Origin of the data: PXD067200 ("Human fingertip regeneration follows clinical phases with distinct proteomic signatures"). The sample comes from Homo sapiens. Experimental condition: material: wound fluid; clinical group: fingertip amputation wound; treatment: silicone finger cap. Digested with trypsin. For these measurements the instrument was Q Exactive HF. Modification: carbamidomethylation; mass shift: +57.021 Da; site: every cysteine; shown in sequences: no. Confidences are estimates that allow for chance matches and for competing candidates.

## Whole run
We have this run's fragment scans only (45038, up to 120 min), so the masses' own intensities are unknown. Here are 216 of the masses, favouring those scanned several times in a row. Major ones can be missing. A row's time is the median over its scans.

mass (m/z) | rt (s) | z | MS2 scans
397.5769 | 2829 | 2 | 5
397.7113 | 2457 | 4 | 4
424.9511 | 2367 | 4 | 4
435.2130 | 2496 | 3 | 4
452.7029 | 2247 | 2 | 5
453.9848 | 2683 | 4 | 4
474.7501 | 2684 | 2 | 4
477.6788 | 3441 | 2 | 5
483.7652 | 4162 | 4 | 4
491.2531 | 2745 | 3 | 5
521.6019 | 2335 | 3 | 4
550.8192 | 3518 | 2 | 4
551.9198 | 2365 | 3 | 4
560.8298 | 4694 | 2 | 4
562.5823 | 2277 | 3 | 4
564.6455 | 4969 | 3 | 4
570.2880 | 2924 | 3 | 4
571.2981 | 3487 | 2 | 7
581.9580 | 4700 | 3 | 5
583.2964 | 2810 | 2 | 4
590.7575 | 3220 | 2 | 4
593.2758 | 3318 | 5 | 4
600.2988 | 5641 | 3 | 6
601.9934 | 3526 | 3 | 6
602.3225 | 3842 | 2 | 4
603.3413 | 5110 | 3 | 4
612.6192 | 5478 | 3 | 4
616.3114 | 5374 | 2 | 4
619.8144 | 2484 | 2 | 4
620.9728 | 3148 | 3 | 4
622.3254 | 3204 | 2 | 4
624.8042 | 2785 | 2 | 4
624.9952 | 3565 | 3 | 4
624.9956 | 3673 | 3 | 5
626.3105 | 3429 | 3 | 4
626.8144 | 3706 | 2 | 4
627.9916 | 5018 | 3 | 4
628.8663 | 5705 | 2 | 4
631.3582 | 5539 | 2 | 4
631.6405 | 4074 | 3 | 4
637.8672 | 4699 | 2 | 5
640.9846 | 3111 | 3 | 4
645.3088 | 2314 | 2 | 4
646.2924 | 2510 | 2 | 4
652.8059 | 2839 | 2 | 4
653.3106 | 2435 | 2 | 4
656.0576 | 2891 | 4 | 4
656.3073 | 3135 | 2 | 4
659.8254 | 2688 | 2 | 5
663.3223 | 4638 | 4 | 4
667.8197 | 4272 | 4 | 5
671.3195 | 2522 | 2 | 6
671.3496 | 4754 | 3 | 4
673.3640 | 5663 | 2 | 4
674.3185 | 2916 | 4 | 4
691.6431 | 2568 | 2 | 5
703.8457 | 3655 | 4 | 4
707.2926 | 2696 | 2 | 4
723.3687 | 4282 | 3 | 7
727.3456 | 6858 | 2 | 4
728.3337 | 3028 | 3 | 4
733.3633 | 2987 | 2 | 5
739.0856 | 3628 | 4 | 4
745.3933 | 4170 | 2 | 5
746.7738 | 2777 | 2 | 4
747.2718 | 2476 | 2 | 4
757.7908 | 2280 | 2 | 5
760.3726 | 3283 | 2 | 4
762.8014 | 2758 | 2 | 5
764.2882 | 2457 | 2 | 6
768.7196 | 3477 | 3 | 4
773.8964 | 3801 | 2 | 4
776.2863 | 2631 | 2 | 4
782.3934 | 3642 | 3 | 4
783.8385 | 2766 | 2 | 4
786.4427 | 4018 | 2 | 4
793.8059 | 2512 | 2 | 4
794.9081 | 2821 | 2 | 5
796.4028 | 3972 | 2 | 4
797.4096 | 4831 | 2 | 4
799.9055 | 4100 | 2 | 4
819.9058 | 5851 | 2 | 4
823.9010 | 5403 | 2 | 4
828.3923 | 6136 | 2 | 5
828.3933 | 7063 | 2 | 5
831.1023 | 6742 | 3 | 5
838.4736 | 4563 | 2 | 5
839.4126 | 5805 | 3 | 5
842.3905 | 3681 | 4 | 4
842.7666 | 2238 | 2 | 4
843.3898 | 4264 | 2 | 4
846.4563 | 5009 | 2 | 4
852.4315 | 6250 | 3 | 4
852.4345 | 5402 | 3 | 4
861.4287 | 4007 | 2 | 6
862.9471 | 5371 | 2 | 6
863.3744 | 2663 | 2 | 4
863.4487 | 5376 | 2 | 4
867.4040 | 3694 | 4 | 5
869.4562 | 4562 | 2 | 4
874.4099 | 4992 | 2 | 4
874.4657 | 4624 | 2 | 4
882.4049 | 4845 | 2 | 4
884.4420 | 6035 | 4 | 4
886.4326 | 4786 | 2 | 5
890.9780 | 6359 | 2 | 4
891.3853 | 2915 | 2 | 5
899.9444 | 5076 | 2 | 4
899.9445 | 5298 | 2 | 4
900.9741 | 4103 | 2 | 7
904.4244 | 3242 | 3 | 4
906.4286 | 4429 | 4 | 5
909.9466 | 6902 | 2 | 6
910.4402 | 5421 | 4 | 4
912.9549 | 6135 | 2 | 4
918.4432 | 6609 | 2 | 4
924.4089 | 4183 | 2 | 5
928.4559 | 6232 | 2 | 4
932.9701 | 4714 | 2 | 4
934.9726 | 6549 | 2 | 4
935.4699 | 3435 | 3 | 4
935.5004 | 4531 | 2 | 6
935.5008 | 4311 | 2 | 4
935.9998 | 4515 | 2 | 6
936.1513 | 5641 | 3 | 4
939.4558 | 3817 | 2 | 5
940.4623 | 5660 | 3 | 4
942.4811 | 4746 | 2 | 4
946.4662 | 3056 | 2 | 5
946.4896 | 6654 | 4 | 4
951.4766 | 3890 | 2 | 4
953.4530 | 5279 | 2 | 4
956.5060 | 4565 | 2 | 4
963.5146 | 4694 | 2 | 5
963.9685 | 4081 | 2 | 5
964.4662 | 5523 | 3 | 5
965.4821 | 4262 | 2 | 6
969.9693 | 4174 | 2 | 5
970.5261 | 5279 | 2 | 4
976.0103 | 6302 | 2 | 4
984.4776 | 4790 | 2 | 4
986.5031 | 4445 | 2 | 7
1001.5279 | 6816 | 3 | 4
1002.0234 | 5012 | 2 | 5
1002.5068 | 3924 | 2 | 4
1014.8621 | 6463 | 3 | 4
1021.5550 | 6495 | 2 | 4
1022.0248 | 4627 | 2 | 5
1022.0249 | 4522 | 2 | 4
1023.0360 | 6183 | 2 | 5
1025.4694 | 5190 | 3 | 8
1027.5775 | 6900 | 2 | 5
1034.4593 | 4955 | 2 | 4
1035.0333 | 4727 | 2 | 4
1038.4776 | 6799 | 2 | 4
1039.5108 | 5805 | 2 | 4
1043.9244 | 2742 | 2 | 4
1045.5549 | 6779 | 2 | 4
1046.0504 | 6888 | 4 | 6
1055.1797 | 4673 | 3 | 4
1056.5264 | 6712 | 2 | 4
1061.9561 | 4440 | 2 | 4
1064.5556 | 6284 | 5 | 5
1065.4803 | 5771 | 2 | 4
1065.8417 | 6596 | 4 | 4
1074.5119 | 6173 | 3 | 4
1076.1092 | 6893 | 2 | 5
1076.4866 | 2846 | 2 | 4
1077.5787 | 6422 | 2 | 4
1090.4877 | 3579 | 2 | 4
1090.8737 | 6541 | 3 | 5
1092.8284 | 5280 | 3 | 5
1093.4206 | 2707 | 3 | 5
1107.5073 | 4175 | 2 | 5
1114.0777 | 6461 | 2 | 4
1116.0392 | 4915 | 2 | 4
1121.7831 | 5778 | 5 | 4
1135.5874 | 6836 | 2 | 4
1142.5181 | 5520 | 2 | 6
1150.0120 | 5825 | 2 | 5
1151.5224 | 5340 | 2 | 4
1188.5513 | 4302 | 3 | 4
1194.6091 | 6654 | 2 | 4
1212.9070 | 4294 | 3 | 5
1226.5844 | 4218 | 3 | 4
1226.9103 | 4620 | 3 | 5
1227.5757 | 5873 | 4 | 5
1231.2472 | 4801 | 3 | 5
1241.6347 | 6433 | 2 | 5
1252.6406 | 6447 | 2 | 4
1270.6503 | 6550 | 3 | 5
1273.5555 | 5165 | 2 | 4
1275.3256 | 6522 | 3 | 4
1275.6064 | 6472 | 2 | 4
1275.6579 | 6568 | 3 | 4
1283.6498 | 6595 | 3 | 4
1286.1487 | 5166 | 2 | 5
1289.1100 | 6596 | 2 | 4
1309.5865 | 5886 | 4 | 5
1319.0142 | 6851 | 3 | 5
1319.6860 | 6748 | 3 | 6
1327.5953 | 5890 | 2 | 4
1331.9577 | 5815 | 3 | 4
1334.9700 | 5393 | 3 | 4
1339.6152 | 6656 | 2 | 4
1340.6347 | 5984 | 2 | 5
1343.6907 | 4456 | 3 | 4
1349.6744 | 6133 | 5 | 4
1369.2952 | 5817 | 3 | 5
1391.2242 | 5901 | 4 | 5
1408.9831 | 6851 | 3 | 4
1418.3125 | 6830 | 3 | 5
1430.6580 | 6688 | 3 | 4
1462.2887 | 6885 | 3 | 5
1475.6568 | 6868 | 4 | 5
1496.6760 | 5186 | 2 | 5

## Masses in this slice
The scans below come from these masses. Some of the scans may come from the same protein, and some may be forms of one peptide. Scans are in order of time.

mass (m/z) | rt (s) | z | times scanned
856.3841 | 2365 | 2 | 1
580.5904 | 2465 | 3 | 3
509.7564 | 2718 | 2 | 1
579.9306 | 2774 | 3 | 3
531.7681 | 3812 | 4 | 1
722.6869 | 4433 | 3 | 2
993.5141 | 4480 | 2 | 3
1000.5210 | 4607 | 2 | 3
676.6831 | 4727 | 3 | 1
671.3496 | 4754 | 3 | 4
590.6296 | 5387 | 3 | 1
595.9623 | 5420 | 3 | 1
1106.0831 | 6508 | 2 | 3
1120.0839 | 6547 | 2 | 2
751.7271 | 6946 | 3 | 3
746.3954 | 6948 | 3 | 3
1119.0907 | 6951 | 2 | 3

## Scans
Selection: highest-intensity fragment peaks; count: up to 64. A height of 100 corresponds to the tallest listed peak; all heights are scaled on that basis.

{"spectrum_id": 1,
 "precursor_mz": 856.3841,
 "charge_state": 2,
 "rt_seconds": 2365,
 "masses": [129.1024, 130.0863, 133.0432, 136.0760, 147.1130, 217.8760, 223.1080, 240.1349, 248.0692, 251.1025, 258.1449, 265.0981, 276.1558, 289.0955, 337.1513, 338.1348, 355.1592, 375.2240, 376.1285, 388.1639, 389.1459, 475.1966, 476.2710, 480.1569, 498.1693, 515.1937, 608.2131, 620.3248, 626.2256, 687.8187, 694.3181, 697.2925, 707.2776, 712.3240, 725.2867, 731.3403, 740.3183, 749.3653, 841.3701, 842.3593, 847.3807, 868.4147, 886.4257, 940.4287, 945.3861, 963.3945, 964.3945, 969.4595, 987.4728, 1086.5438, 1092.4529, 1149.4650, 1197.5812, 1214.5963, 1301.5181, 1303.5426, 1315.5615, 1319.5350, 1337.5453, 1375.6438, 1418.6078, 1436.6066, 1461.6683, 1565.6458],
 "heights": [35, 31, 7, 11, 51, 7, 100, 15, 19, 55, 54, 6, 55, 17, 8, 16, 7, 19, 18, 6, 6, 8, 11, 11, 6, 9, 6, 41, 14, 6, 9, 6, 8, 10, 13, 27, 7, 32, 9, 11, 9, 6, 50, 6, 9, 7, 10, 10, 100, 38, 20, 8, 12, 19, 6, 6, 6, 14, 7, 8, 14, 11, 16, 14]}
Explained peaks: [(223.1080, "a2"), (987.4728, "y9"), (251.1025, "b2"), (276.1558, "y2"), (258.1449, "y2-H2O"), (147.1130, "y1"), (886.4257, "y8"), (620.3248, "y6"), (1086.5438, "y10"), (129.1024, "y1-H2O"), (749.3653, "y7"), (130.0863, "y1-NH3"), (731.3403, "y13++"), (1092.4529, "b9"), (1214.5963, "y11"), (375.2240, "y3"), (248.0692, "int SC"), (376.1285, "int SCQ"), (289.0955, "int CQ"), (338.1348, "b3"), (1461.6683, "y13"), (1565.6458, "b14"), (1319.5350, "b12-H2O"), (626.2256, "b5"), (1418.6078, "b13-H2O"), (725.2867, "b6"), (1197.5812, "y11-NH3"), (1436.6066, "b13"), (136.0760, "Imm-Y"), (476.2710, "y4"), (480.1569, "b4-H2O"), (969.4595, "y9-H2O"), (847.3807, "precursor-H2O++"), (945.3861, "b8-H2O"), (475.1966, "int SCQV"), (707.2776, "b6-H2O"), (1149.4650, "b10"), (133.0432, "Imm-C(cam)"), (1337.5453, "b12"), (963.3945, "b8"), (608.2131, "b5-H2O"), (697.2925, "a6"), (388.1639, "int CQV"), (868.4147, "y8-H2O"), (687.8187, "y12++"), (498.1693, "b4")]
ID: SYSCQVTHEGSTVEK - 99%
Source protein: Immunoglobulin lambda constant 2 (IGLC2, P0DOY2) (or a close relative)

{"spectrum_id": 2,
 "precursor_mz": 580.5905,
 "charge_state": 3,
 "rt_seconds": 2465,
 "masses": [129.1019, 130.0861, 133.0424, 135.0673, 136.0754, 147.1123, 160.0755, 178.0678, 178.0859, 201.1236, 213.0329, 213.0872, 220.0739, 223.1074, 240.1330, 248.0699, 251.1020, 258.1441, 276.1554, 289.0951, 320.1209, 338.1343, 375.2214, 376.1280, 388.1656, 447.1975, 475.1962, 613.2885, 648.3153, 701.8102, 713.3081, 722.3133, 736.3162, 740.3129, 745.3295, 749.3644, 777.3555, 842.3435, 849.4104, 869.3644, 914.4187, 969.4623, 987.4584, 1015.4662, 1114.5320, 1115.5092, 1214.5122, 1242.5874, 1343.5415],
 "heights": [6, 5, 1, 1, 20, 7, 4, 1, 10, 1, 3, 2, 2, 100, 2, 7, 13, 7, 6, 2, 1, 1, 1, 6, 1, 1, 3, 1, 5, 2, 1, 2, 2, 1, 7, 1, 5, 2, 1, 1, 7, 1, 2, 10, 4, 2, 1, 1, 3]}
Relative to scan 1, the neutral mass is about 28.00 Da heavier. Shared peaks include scan 1's b2, b3, y1, y2 and y3. Shifted by that mass: scan 1's y6 to 648.3153, y7 to 777.3555, y8 to 914.4187, y9 to 1015.4662, y10 to 1114.5320.
Explained peaks: [(223.1074, "a2"), (136.0754, "Imm-Y"), (251.1020, "b2"), (1015.4662, "y9"), (147.1123, "y1"), (745.3295, "y13++"), (258.1441, "y2-H2O"), (248.0699, "int SC"), (914.4187, "y8"), (376.1280, "int SCQ"), (276.1554, "y2"), (129.1019, "y1-H2O"), (777.3555, "y7"), (130.0861, "y1-NH3"), (648.3153, "y6"), (1114.5320, "y10"), (475.1962, "int SCQV"), (289.0951, "int CQ"), (701.8102, "y12++"), (220.0739, "int SC-CO"), (736.3162, "y13-H2O++"), (613.2885, "y11-NH3++"), (375.2214, "y3"), (133.0424, "Imm-C(cam)"), (388.1656, "int CQV"), (1242.5874, "y11"), (338.1343, "b3"), (201.1236, "int VT"), (320.1209, "b3-H2O")]
ID: SYSCQVTHEGS[Formyl]TVEK - 55%; SYSCQVTHEGST[Formyl]VEK - 35%
Too few site-determining ions to place the modification firmly.
Source protein: Immunoglobulin lambda constant 2 (IGLC2, P0DOY2) (or a close relative)

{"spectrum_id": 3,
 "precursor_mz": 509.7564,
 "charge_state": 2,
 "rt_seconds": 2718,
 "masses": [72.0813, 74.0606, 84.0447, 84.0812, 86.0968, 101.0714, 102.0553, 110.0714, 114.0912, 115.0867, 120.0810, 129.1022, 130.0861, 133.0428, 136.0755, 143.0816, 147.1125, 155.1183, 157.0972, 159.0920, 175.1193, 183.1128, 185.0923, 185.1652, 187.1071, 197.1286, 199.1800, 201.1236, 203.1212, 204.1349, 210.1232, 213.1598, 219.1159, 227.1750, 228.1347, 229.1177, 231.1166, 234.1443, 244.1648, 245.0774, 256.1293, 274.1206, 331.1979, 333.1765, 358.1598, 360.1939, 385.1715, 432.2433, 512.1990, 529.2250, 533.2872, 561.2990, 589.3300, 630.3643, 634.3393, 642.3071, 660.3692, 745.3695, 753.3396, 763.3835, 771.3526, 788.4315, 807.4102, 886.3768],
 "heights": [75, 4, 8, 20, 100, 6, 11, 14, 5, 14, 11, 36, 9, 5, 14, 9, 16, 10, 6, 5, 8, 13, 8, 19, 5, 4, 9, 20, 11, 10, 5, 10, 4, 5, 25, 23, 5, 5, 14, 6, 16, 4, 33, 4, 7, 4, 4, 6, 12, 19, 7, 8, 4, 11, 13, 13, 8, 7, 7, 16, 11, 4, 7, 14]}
Explained peaks: [(72.0813, "Imm-V"), (129.1022, "y1-H2O"), (331.1979, "y3"), (228.1347, "a3"), (84.0812, "Imm-K-NH3"), (256.1293, "b3"), (763.3835, "y7"), (147.1125, "y1"), (634.3393, "y6"), (102.0553, "Imm-E"), (130.0861, "y1-NH3"), (84.0447, "Imm-E-H2O"), (745.3695, "y7-H2O"), (533.2872, "y5"), (432.2433, "y4"), (234.1443, "y2"), (385.1715, "b4"), (74.0606, "Imm-T")]
ID: [Formyl]-AGVETTTPSK - 85%
Source protein: Immunoglobulin lambda constant 2 (IGLC2, P0DOY2) (or a close relative)

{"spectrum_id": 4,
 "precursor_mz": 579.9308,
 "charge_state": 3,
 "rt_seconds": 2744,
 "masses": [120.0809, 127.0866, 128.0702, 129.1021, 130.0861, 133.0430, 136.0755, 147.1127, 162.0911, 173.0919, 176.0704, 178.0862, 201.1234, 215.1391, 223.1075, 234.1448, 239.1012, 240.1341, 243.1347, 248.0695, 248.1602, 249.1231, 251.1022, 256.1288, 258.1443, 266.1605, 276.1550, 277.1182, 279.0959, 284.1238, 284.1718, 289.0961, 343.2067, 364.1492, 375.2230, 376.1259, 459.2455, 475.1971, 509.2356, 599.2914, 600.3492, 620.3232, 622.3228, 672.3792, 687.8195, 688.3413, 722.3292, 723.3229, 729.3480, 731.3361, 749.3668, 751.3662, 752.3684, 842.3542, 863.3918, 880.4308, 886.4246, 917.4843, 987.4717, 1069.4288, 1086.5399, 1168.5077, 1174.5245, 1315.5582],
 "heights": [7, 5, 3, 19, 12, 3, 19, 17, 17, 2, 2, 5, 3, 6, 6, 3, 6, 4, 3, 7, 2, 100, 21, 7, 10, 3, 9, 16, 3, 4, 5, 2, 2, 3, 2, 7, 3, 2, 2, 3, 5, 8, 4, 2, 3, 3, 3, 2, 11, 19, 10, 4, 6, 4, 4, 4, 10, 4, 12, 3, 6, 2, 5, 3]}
Against scan 1, the neutral mass is about 26.02 Da heavier. Shared peaks include scan 1's y3, y6, y7, y8, y9, y10, y12++ and y13++. Moved by the same mass: scan 1's b2 to 277.1182, b3 to 364.1492.
Explained peaks: [(249.1231, "a2"), (251.1022, "int YS"), (136.0755, "Imm-Y"), (731.3361, "y13++"), (129.1021, "y1-H2O"), (147.1127, "y1"), (277.1182, "b2"), (130.0861, "y1-NH3"), (987.4717, "y9"), (258.1443, "y2-H2O"), (886.4246, "y8"), (749.3668, "y7"), (276.1550, "y2"), (620.3232, "y6"), (248.0695, "int SC"), (376.1259, "int SCQ"), (223.1075, "int YS-CO"), (1086.5399, "y10"), (364.1492, "b3"), (133.0430, "Imm-C(cam)"), (599.2914, "y11-NH3++"), (722.3292, "y13-H2O++"), (687.8195, "y12++"), (201.1234, "int VT"), (459.2455, "y4-NH3"), (375.2230, "y3"), (289.0961, "int CQ"), (475.1971, "int SCQV")]
ID: [Delta:H(2)C(2)]-SYSCQVTHEGSTVEK - 80%
Source protein: Immunoglobulin lambda constant 2 (IGLC2, P0DOY2) (or a close relative), if the peptide is right

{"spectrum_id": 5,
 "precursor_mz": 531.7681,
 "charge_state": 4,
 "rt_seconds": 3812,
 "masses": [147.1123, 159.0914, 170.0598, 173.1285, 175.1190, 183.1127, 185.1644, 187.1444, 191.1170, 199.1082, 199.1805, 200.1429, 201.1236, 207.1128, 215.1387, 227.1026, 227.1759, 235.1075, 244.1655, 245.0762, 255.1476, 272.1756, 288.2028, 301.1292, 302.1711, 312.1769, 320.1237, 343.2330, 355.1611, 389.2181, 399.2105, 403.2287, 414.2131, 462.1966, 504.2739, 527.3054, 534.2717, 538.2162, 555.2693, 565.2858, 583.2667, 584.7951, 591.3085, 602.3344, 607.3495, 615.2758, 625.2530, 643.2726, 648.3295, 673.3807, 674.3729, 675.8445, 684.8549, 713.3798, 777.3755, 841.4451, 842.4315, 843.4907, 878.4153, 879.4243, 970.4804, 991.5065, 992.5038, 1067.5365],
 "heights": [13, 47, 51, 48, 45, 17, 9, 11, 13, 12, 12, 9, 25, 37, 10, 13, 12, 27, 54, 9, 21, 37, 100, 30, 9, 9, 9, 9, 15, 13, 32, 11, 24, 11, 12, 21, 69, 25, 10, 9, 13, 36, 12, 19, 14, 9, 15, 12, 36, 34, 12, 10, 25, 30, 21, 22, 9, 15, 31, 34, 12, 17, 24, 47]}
Explained peaks: [(534.2717, "y8++"), (1067.5365, "y8"), (159.0914, "Imm-W"), (175.1190, "y1"), (207.1128, "a2"), (584.7951, "y9++"), (399.2105, "y3"), (713.3798, "y5"), (235.1075, "b2"), (684.8549, "y11++"), (841.4451, "y6"), (527.3054, "y4"), (255.1476, "y4-H2O++"), (355.1611, "int PEQ"), (643.2726, "b6"), (970.4804, "y7"), (462.1966, "b5-H2O"), (675.8445, "y11-H2O++"), (312.1769, "y2"), (615.2758, "a6"), (302.1711, "int SLT")]
ID: YAASSYLSLTPEQWKSHR - 99%
Source protein: Immunoglobulin lambda constant 2 (IGLC2, P0DOY2) (or a close relative)
Probable second peptide in the scan: WIYHLTEGSTDLR [z=3] - y2 288.2028, y3 403.2287, y4 504.2739, y5 591.3085, y6 648.3295, y7 777.3755, y8 878.4153, y9 991.5065

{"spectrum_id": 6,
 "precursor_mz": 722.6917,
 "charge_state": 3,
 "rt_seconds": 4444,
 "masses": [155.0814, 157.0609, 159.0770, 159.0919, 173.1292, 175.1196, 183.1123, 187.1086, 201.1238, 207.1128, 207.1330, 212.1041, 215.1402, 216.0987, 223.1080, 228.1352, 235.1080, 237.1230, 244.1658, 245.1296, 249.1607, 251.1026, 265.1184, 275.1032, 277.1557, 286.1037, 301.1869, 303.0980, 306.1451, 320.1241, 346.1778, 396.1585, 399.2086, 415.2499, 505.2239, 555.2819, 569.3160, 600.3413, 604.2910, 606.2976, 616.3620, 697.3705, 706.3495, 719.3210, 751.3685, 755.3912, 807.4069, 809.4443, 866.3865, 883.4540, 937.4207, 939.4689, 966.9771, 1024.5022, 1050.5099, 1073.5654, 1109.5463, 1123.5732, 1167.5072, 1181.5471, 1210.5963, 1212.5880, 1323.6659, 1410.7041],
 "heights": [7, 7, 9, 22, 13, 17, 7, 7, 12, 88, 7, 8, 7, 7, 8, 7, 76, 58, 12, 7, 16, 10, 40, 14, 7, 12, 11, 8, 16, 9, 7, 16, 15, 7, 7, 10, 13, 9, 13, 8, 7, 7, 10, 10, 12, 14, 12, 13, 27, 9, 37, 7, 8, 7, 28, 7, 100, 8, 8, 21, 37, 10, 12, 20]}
Compared with scan 5, the neutral mass is about 42.01 Da heavier. Shared peaks include scan 5's b2, y1 and y3. Shifted by that mass, divided by the ion's charge: scan 5's y4 to 569.3160, y5 to 755.3912, y6 to 883.4540, y8 to 1109.5463, y8++ to 555.2819.
Explained peaks: [(1109.5463, "y8"), (207.1128, "a2"), (235.1080, "b2"), (1210.5963, "y9"), (159.0919, "Imm-W"), (1410.7041, "y11"), (175.1196, "y1"), (306.1451, "b3"), (249.1607, "int YL-CO"), (399.2086, "y3"), (755.3912, "y5"), (173.1292, "int LS-CO"), (569.3160, "y4"), (1323.6659, "y10"), (201.1238, "int LS"), (251.1026, "int SY"), (555.2819, "y8++"), (883.4540, "y6"), (159.0770, "int AS"), (223.1080, "int SY-CO"), (277.1557, "int YL"), (183.1123, "int LS-H2O"), (215.1402, "int LT")]
ID: YAASSYLSLTPEQWK[Acetyl]SHR - 90%
Source protein: Immunoglobulin lambda constant 2 (IGLC2, P0DOY2) (or a close relative)

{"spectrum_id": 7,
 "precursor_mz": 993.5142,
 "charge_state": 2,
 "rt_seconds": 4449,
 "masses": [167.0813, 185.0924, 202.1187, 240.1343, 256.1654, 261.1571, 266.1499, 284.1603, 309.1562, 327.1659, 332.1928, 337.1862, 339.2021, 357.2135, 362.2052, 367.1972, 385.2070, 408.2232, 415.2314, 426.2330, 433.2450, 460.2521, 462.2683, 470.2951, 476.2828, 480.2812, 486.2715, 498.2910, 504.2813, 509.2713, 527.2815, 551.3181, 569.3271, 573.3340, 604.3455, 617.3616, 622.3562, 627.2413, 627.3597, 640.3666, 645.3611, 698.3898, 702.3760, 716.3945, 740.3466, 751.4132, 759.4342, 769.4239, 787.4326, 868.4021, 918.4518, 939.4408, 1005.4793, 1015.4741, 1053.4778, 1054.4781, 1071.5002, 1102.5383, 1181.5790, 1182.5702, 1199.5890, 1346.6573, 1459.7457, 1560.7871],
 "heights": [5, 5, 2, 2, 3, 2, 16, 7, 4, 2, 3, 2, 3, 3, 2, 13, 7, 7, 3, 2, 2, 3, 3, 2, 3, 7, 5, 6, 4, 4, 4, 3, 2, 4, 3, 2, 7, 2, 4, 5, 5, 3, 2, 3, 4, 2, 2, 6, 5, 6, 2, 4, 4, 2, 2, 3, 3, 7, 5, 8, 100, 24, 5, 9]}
Explained peaks: [(1199.5890, "y11"), (1346.6573, "y12"), (266.1499, "int PSV-H2O"), (1560.7871, "y14"), (1182.5702, "y11-NH3"), (385.2070, "int PSVT"), (1102.5383, "y10"), (408.2232, "b5-H2O"), (622.3562, "b7-H2O"), (284.1603, "int PSV"), (498.2910, "int PSVTL"), (769.4239, "b8-H2O"), (167.0813, "int PS-H2O"), (645.3611, "int PSVTLF"), (185.0924, "int PS"), (1459.7457, "y13"), (787.4326, "b8"), (1181.5790, "y11-H2O"), (640.3666, "b7"), (509.2713, "b6-H2O"), (309.1562, "b4-H2O"), (1005.4793, "y9"), (527.2815, "b6"), (573.3340, "y5"), (332.1928, "y3"), (460.2521, "y4"), (702.3760, "y6"), (426.2330, "b5"), (261.1571, "y2"), (327.1659, "b4"), (759.4342, "a8"), (240.1343, "b3"), (362.2052, "int TLF"), (918.4518, "y8")]
ID: AAPSVTLFPPSSEELQANK - 99%
Source protein: Immunoglobulin lambda constant 2 (IGLC2, P0DOY2) (or a close relative)

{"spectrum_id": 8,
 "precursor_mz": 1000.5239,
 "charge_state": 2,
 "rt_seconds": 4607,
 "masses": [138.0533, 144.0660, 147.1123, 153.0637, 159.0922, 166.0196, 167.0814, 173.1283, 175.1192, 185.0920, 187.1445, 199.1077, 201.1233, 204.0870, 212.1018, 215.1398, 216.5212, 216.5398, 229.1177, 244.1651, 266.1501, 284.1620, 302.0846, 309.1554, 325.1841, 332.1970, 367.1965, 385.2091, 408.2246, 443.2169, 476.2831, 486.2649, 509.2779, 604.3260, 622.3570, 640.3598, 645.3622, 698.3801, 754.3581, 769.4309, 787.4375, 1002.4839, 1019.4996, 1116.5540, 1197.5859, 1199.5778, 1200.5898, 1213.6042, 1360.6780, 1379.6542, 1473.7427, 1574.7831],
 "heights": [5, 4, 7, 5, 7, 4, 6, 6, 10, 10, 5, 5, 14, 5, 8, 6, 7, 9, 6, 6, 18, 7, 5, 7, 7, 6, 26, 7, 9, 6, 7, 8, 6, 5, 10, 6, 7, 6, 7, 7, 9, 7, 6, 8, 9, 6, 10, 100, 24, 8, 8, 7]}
Explained peaks: [(1213.6042, "y11"), (367.1965, "int E[Methyl]LQ-H2O"), (1360.6780, "y12"), (266.1501, "int PSV-H2O"), (201.1233, "int VT"), (622.3570, "b7-H2O"), (185.0920, "int PS"), (408.2246, "b5-H2O"), (787.4375, "b8"), (1116.5540, "y10"), (1473.7427, "y13"), (284.1620, "int PSV"), (769.4309, "b8-H2O"), (645.3622, "int PSVTLF"), (385.2091, "int E[Methyl]LQ"), (1002.4839, "y9-NH3"), (147.1123, "y1"), (309.1554, "b4-H2O"), (1574.7831, "y14"), (332.1970, "y3"), (167.0814, "int PS-H2O"), (215.1398, "int TL"), (173.1283, "int VT-CO"), (1019.4996, "y9"), (640.3598, "b7"), (698.3801, "y6-H2O"), (509.2779, "b6-H2O"), (443.2169, "y4-NH3"), (187.1445, "int TL-CO")]
ID: AAPSVTLFPPSSEE[Methyl]LQANK - 25%; AAPSVTLFPPSSE[Methyl]ELQANK - 10%
Too few site-determining ions to place the modification firmly.
Source protein: Immunoglobulin lambda constant 2 (IGLC2, P0DOY2) (or a close relative), if the peptide is right

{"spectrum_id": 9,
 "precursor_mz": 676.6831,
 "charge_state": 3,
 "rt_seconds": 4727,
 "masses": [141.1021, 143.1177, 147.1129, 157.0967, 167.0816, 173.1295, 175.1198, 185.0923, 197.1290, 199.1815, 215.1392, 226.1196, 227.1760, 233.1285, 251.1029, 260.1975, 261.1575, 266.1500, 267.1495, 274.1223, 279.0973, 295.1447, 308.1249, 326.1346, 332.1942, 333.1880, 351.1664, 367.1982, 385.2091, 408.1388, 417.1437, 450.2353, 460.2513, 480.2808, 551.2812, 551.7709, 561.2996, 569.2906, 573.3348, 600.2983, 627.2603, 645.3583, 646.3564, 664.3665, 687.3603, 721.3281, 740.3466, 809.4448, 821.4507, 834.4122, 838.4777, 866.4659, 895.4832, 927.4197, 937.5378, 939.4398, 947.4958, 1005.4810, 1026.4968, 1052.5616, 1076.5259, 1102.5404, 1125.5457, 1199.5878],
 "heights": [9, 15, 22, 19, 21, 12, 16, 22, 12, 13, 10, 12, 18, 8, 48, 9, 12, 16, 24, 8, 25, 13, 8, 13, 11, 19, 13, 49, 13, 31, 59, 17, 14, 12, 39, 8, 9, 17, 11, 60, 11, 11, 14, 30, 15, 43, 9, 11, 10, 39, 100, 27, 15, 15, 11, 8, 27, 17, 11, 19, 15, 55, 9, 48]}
Against scan 7, the neutral mass is about 42.01 Da heavier. Shared peaks include scan 7's y2, y3, y4, y5, y9, y10 and y11. Moved by the same mass: scan 7's b6 to 569.2906.
Explained peaks: [(600.2983, "y11++"), (1102.5404, "y10"), (1199.5878, "y11"), (551.2812, "b6-H2O"), (664.3665, "b7-H2O"), (147.1129, "y1"), (185.0923, "b2"), (167.0816, "b2-H2O"), (157.0967, "a2"), (1005.4810, "y9"), (450.2353, "b5-H2O"), (569.2906, "b6"), (460.2513, "y4"), (351.1664, "b4-H2O"), (385.2091, "int PSVT"), (261.1575, "y2"), (332.1942, "y3"), (627.2603, "int PPSSEE"), (645.3583, "int PSVTLF"), (573.3348, "y5"), (551.7709, "y10++")]
ID: [Acetyl]-AAPSVTLFPPSSEELQANK - 85%
Source protein: Immunoglobulin lambda constant 2 (IGLC2, P0DOY2) (or a close relative)

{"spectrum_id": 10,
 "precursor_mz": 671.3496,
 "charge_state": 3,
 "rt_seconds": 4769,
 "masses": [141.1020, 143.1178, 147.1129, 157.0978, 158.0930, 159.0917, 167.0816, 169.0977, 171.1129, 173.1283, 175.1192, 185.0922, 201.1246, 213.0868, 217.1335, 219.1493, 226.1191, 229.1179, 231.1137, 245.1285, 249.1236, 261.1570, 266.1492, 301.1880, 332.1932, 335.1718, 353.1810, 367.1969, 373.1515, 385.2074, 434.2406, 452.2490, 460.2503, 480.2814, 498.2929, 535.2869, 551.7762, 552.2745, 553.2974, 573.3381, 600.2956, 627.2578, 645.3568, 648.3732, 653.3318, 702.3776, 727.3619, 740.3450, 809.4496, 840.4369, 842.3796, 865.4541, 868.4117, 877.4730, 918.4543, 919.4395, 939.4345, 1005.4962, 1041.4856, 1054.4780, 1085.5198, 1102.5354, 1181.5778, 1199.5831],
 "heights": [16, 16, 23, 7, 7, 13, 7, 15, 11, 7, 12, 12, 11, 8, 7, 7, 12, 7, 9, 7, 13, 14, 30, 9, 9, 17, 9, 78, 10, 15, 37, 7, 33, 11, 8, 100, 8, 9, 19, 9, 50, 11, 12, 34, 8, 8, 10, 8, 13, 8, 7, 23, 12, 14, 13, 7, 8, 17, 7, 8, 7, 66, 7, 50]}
Compared with scan 7, this peptide measures about 26.01 Da heavier. The peaks in common include that scan's y3, y4, y5, y6, y8, y9, y10 and y11. Shifted by that mass: scan 7's b3 to 266.1492, b4 to 353.1810, b5 to 452.2490, b6 to 553.2974.
Explained peaks: [(535.2869, "b6-H2O"), (1102.5354, "y10"), (600.2956, "y11++"), (1199.5831, "y11"), (434.2406, "b5-H2O"), (648.3732, "b7-H2O"), (460.2503, "y4"), (266.1492, "b3"), (147.1129, "y1"), (553.2974, "b6"), (1005.4962, "y9"), (335.1718, "b4-H2O"), (141.1020, "a2"), (169.0977, "b2"), (385.2074, "int PSVT"), (261.1570, "y2"), (918.4543, "y8"), (645.3568, "int PSVTLF"), (185.0922, "int PS"), (627.2578, "int PPSSEE"), (201.1246, "int VT"), (332.1932, "y3"), (552.2745, "y10++ 13C"), (573.3381, "y5"), (353.1810, "b4"), (551.7762, "y10++"), (702.3776, "y6"), (498.2929, "int PSVTL"), (217.1335, "int FP-CO"), (173.1283, "int VT-CO"), (167.0816, "int PS-H2O"), (1181.5778, "y11-H2O"), (452.2490, "b5"), (245.1285, "int FP"), (157.0978, "int PS-CO"), (1085.5198, "y10-NH3")]
ID: [Delta:H(2)C(2)]-AAPSVTLFPPSSEELQANK - 90%
Source protein: Immunoglobulin lambda constant 2 (IGLC2, P0DOY2) (or a close relative)

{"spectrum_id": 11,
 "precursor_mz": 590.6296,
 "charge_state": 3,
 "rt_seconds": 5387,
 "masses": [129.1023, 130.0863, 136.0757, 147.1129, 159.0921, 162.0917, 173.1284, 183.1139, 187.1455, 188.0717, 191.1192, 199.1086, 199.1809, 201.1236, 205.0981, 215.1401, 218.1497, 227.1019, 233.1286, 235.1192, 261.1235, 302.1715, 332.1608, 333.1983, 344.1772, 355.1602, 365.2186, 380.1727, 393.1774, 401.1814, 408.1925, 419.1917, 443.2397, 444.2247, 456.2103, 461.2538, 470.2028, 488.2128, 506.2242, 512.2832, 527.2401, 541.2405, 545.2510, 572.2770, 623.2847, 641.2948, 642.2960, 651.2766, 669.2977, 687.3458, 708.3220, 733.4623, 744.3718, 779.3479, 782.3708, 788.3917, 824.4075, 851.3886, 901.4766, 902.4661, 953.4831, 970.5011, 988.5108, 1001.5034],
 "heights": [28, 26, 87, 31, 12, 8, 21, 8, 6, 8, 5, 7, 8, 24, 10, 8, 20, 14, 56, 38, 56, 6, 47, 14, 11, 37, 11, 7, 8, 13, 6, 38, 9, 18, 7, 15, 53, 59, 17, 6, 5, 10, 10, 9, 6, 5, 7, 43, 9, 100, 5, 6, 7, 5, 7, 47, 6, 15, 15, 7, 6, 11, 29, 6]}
Explained peaks: [(687.3458, "y5"), (136.0757, "Imm-Y"), (488.2128, "b5-H2O"), (233.1286, "a2"), (261.1235, "b2"), (332.1608, "b3"), (788.3917, "y6"), (651.2766, "b6-H2O"), (419.1917, "b4"), (355.1602, "int PEQ"), (147.1129, "y1"), (988.5108, "y8"), (129.1023, "y1-H2O"), (130.0863, "y1-NH3"), (201.1236, "int LS"), (173.1284, "int LS-CO"), (444.2247, "y3-NH3"), (506.2242, "b5"), (851.3886, "b8-H2O"), (901.4766, "y7"), (461.2538, "y3"), (227.1019, "int PE"), (401.1814, "b4-H2O"), (159.0921, "Imm-W"), (970.5011, "y8-H2O"), (344.1772, "y5++"), (541.2405, "int PEQW"), (443.2397, "y3-H2O"), (572.2770, "y4-H2O"), (162.0917, "a1"), (183.1139, "int LS-H2O"), (215.1401, "int LT"), (199.1086, "int TP"), (782.3708, "b7"), (456.2103, "int TPEQ"), (302.1715, "int SLT"), (187.1455, "int LT-CO")]
ID: [Delta:H(2)C(2)]-YAASSYLSLTPEQWK - 85%
Source protein: Immunoglobulin lambda constant 2 (IGLC2, P0DOY2) (or a close relative)

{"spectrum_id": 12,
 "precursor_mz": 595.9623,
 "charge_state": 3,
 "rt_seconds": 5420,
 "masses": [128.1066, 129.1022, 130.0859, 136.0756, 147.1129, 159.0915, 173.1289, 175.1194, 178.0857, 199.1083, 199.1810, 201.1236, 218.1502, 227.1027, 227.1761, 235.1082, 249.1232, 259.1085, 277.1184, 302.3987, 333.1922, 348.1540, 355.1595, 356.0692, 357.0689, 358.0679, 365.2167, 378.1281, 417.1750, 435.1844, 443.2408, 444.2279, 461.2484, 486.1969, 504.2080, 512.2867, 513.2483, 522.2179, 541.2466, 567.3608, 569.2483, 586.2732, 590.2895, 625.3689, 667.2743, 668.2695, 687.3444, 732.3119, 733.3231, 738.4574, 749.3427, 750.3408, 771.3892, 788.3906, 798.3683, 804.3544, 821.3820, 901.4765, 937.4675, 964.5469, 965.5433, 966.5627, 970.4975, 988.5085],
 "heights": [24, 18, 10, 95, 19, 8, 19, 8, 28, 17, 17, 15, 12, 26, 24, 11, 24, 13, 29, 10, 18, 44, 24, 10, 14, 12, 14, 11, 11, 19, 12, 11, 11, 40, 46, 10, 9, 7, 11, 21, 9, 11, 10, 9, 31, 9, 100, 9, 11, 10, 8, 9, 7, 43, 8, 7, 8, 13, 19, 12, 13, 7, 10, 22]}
Against scan 11, the neutral mass is about 16.00 Da heavier. Shared peaks include that scan's y1, y3, y5, y6, y7 and y8. Moved by the same mass: scan 11's b2 to 277.1184, b3 to 348.1540, b4 to 435.1844, b5 to 522.2179, b7 to 798.3683.
Explained peaks: [(687.3444, "y5"), (136.0756, "Imm-Y"), (504.2080, "b5-H2O"), (348.1540, "b3"), (788.3906, "y6"), (667.2743, "b6-H2O"), (277.1184, "b2"), (178.0857, "a1"), (227.1027, "int PE"), (355.1595, "int PEQ"), (249.1232, "a2"), (988.5085, "y8"), (435.1844, "b4"), (173.1289, "int LS-CO"), (147.1129, "y1"), (129.1022, "y1-H2O"), (333.1922, "y2"), (199.1083, "int TP"), (201.1236, "int LS"), (259.1085, "b2-H2O"), (901.4765, "y7"), (443.2408, "y3-H2O"), (461.2484, "y3"), (417.1750, "b4-H2O"), (444.2279, "y3-NH3"), (590.2895, "y4"), (130.0859, "y1-NH3"), (970.4975, "y8-H2O"), (159.0915, "Imm-W"), (798.3683, "b7"), (522.2179, "b5")]
ID: [Acetyl]-YAASSYLSLTPEQWK - 85%
Source protein: Immunoglobulin lambda constant 2 (IGLC2, P0DOY2) (or a close relative)

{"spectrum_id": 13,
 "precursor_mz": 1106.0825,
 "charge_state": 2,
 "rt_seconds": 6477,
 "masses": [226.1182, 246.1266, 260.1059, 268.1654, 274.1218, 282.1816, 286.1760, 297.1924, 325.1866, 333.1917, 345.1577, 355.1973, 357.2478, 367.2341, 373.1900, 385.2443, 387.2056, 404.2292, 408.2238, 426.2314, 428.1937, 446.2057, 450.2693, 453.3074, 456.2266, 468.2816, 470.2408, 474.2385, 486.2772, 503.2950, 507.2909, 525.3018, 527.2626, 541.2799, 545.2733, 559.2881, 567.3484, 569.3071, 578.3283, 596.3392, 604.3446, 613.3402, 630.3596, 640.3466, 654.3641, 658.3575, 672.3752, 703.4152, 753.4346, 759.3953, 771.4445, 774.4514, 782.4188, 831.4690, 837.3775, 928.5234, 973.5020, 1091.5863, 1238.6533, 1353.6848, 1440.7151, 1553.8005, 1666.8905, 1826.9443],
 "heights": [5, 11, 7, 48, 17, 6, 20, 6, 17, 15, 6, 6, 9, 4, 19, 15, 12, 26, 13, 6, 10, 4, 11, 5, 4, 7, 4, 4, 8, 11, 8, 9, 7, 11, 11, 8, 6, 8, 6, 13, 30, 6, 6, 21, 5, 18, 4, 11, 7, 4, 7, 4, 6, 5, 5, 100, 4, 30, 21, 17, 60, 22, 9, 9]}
Explained peaks: [(928.5234, "y9"), (1440.7151, "y13"), (268.1654, "b3-H2O"), (604.3446, "y5"), (1091.5863, "y10"), (404.2292, "y3"), (1553.8005, "y14"), (1238.6533, "y11"), (640.3466, "b6-H2O"), (286.1760, "b3"), (373.1900, "int LVC"), (658.3575, "b6"), (1353.6848, "y12"), (274.1218, "int CL"), (325.1866, "int PGAV"), (333.1917, "y2"), (385.2443, "b4"), (387.2056, "y3-NH3"), (503.2950, "y4"), (703.4152, "y6"), (545.2733, "b5"), (246.1266, "int CL-CO"), (357.2478, "a4"), (1666.8905, "y15"), (525.3018, "int PGAVTV"), (486.2772, "int LVCL"), (527.2626, "b5-H2O"), (753.4346, "b7-H2O"), (771.4445, "b7"), (260.1059, "int VC"), (630.3596, "a6"), (426.2314, "int PGAVT"), (831.4690, "y8"), (226.1182, "int PGA"), (774.4514, "y7"), (474.2385, "int TLVC"), (973.5020, "b9"), (367.2341, "b4-H2O")]
ID: ATLVCLISDFYPGAVTVAWK - 99%
Source protein: Immunoglobulin lambda constant 2 (IGLC2, P0DOY2) (or a close relative)

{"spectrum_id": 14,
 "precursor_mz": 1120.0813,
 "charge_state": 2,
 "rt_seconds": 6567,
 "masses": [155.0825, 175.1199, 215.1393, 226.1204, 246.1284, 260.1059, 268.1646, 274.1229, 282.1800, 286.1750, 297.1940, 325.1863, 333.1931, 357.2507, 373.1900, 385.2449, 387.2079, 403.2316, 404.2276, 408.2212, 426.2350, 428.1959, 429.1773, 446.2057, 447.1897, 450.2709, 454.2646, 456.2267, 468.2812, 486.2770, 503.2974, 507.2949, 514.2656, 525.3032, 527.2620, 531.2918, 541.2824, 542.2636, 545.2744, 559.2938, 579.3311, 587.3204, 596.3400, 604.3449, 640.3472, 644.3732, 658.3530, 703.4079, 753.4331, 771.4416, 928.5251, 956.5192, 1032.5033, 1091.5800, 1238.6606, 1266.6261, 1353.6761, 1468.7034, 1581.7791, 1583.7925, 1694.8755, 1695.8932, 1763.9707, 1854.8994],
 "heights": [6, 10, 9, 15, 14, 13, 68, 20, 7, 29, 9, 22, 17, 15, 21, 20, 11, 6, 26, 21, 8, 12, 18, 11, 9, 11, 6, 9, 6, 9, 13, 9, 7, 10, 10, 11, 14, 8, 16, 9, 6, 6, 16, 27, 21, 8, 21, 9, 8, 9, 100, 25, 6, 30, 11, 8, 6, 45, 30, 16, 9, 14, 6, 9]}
Compared with scan 13, the neutral mass is about 28.00 Da heavier. The peaks in common include that scan's y3, y4, y5, y6, y9, y10, y11 and y12. Moved by the same mass: that scan's y13 to 1468.7034, y14 to 1581.7791, y15 to 1694.8755.
Explained peaks: [(928.5251, "y9"), (268.1646, "b3-H2O"), (1468.7034, "y13"), (1091.5800, "y10"), (1581.7791, "y14"), (286.1750, "b3"), (604.3449, "y5"), (404.2276, "y3"), (325.1863, "int PGAV"), (373.1900, "int LVC"), (658.3530, "b6"), (640.3472, "b6-H2O"), (274.1229, "int CL"), (385.2449, "b4"), (333.1931, "y2"), (545.2744, "b5"), (357.2507, "a4"), (246.1284, "int CL-CO"), (1695.8932, "y15 13C"), (503.2974, "y4"), (260.1059, "int VC"), (1238.6606, "y11"), (387.2079, "y3-NH3"), (525.3032, "int PGAVTV"), (527.2620, "b5-H2O"), (703.4079, "y6"), (771.4416, "b7"), (1854.8994, "y16"), (1694.8755, "y15"), (215.1393, "int TL"), (486.2770, "y4-NH3"), (426.2350, "int PGAVT"), (753.4331, "b7-H2O"), (587.3204, "y5-NH3"), (155.0825, "b2-H2O"), (1353.6761, "y12")]
ID: ATLVCLIS[Formyl]DFYPGAVTVAWK - 90%
Source protein: Immunoglobulin lambda constant 2 (IGLC2, P0DOY2) (or a close relative)

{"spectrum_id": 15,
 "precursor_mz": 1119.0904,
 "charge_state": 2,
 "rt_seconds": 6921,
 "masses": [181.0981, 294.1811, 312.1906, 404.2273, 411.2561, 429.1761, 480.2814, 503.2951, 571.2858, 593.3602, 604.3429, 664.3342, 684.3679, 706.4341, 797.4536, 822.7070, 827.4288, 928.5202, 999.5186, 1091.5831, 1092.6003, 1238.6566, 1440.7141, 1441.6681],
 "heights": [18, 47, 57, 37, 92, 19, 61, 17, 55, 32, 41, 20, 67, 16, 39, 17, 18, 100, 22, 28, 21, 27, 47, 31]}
Compared with scan 13, the neutral mass is about 26.02 Da heavier. Shared peaks include that scan's y3, y4, y5, y9, y10, y11 and y13. Shifted by that mass: that scan's b3 to 312.1906, b4 to 411.2561, b5 to 571.2858, b6 to 684.3679, b7 to 797.4536.
Explained peaks: [(928.5202, "y9"), (411.2561, "b4"), (684.3679, "b6"), (312.1906, "b3"), (571.2858, "b5"), (294.1811, "b3-H2O"), (1440.7141, "y13"), (604.3429, "y5"), (797.4536, "b7"), (404.2273, "y3"), (1091.5831, "y10"), (1238.6566, "y11"), (999.5186, "b9"), (181.0981, "b2-H2O"), (503.2951, "y4")]
ID: [Delta:H(2)C(2)]-ATLVCLISDFYPGAVTVAWK - 90%
Source protein: Immunoglobulin lambda constant 2 (IGLC2, P0DOY2) (or a close relative)

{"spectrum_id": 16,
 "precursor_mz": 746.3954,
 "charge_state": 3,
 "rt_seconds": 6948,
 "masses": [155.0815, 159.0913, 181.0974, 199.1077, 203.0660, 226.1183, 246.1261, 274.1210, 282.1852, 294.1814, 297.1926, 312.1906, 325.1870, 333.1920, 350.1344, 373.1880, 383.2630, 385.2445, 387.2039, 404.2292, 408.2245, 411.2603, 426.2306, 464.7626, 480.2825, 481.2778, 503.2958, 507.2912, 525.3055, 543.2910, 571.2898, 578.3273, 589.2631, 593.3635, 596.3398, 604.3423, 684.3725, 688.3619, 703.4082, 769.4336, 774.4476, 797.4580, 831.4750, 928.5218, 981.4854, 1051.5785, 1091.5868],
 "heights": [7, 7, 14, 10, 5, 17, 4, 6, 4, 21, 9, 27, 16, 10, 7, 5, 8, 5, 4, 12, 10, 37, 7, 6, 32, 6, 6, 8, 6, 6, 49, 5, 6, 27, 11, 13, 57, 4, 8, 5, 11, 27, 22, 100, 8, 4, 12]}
Same neutral mass as scan 15, at another charge and at about the same time. Recurring here: that scan's b5, b6, b7, y3, y4, y5, y9 and y10.
Explained peaks: [(928.5218, "y9"), (684.3725, "b6"), (571.2898, "b5"), (411.2603, "b4"), (312.1906, "b3"), (797.4580, "b7"), (831.4750, "y8"), (294.1814, "b3-H2O"), (226.1183, "int PGA"), (325.1870, "int PGAV"), (181.0974, "b2-H2O"), (604.3423, "y5"), (1091.5868, "y10"), (404.2292, "y3"), (774.4476, "y7"), (199.1077, "b2"), (333.1920, "y2"), (703.4082, "y6"), (383.2630, "a4"), (155.0815, "int PG"), (350.1344, "int SDF"), (159.0913, "Imm-W"), (426.2306, "int PGAVT"), (464.7626, "y9++"), (503.2958, "y4"), (525.3055, "int PGAVTV"), (543.2910, "a5"), (274.1210, "int CL"), (373.1880, "int LVC"), (203.0660, "int SD"), (387.2039, "y3-NH3"), (246.1261, "int CL-CO")]
ID: [Delta:H(2)C(2)]-ATLVCLISDFYPGAVTVAWK - 90%
Source protein: Immunoglobulin lambda constant 2 (IGLC2, P0DOY2) (or a close relative)

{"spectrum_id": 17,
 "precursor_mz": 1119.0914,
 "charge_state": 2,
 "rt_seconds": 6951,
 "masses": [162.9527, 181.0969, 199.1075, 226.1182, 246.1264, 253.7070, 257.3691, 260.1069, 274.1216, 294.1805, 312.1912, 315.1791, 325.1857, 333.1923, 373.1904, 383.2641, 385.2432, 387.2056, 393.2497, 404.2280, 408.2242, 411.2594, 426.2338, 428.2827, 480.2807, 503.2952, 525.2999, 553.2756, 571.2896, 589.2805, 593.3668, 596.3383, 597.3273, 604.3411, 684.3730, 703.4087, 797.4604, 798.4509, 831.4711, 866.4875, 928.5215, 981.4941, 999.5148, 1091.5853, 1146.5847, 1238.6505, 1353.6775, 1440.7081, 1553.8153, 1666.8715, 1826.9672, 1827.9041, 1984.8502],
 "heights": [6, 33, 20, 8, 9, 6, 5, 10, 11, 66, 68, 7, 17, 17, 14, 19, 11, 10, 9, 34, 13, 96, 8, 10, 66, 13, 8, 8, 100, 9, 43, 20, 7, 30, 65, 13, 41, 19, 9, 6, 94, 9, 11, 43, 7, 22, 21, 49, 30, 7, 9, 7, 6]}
Same precursor as scan 15. Recurring here: that scan's b9, y3, y4, y5, y9, y10, y11 and y13.
Explained peaks: [(571.2896, "b5"), (411.2594, "b4"), (928.5215, "y9"), (312.1912, "b3"), (294.1805, "b3-H2O"), (684.3730, "b6"), (1440.7081, "y13"), (1091.5853, "y10"), (797.4604, "b7"), (404.2280, "y3"), (181.0969, "b2-H2O"), (604.3411, "y5"), (1238.6505, "y11"), (1353.6775, "y12"), (199.1075, "b2"), (383.2641, "a4"), (333.1923, "y2"), (325.1857, "int PGAV"), (373.1904, "int LVC"), (703.4087, "y6"), (503.2952, "y4"), (274.1216, "int CL"), (999.5148, "b9"), (260.1069, "int VC"), (387.2056, "y3-NH3"), (831.4711, "y8"), (393.2497, "b4-H2O"), (981.4941, "b9-H2O"), (246.1264, "int CL-CO"), (553.2756, "b5-H2O"), (525.2999, "int PGAVTV"), (226.1182, "int PGA"), (426.2338, "int PGAVT"), (315.1791, "y2-H2O"), (1146.5847, "b10"), (1666.8715, "y15"), (866.4875, "b8-H2O")]
ID: [Delta:H(2)C(2)]-ATLVCLISDFYPGAVTVAWK - 90%
Source protein: Immunoglobulin lambda constant 2 (IGLC2, P0DOY2) (or a close relative)

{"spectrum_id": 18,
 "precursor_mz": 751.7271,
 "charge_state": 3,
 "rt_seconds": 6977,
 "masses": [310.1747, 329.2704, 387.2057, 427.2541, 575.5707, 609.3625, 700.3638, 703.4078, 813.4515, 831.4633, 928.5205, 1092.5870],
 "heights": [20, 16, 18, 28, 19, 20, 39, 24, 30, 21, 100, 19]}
Explained peaks: [(928.5205, "y9"), (700.3638, "b6"), (813.4515, "b7"), (427.2541, "b4"), (703.4078, "y6"), (831.4633, "y8"), (310.1747, "b3-H2O"), (387.2057, "y3-NH3")]
ID: [Acetyl]-ATLVCLISDFYPGAVTVAWK - 40%
Source protein: Immunoglobulin lambda constant 2 (IGLC2, P0DOY2) (or a close relative), if the peptide is right

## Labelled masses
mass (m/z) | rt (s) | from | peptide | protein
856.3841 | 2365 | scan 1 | SYSCQVTHEGSTVEK | IGLC2 (or a close relative)
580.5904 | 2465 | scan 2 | SYSCQVTHEGS[Formyl]TVEK (site uncertain) | IGLC2 (or a close relative)
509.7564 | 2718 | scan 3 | [Formyl]-AGVETTTPSK | IGLC2 (or a close relative)
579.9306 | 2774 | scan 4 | [Delta:H(2)C(2)]-SYSCQVTHEGSTVEK (uncertain) | IGLC2 (or a close relative), if the peptide is right
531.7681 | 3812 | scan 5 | YAASSYLSLTPEQWKSHR | IGLC2 (or a close relative)
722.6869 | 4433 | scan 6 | YAASSYLSLTPEQWK[Acetyl]SHR | IGLC2 (or a close relative)
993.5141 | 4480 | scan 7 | AAPSVTLFPPSSEELQANK | IGLC2 (or a close relative)
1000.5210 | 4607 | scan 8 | AAPSVTLFPPSSEE[Methyl]LQANK (only a guess) | IGLC2 (or a close relative), if the peptide is right
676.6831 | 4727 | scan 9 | [Acetyl]-AAPSVTLFPPSSEELQANK | IGLC2 (or a close relative)
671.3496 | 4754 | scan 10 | [Delta:H(2)C(2)]-AAPSVTLFPPSSEELQANK | IGLC2 (or a close relative)
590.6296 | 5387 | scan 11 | [Delta:H(2)C(2)]-YAASSYLSLTPEQWK | IGLC2 (or a close relative)
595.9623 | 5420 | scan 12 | [Acetyl]-YAASSYLSLTPEQWK | IGLC2 (or a close relative)
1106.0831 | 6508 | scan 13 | ATLVCLISDFYPGAVTVAWK | IGLC2 (or a close relative)
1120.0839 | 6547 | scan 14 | ATLVCLIS[Formyl]DFYPGAVTVAWK | IGLC2 (or a close relative)
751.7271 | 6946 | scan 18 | [Acetyl]-ATLVCLISDFYPGAVTVAWK (only a guess) | IGLC2 (or a close relative), if the peptide is right
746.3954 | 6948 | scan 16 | [Delta:H(2)C(2)]-ATLVCLISDFYPGAVTVAWK | IGLC2 (or a close relative)
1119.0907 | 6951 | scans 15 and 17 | [Delta:H(2)C(2)]-ATLVCLISDFYPGAVTVAWK | IGLC2 (or a close relative)

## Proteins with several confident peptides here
- Scans 1, 2, 3, 5, 6, 7, 9, 10, 11, 12, 13, 14, 15, 16 and 17: 6 peptides of Immunoglobulin lambda constant 2 (IGLC2, P0DOY2). These scans cover residues 5-43, 51-60 and 66-98 of its 106 residues. Each could also come from a close relative. Scans 4, 8 and 18 may belong here too.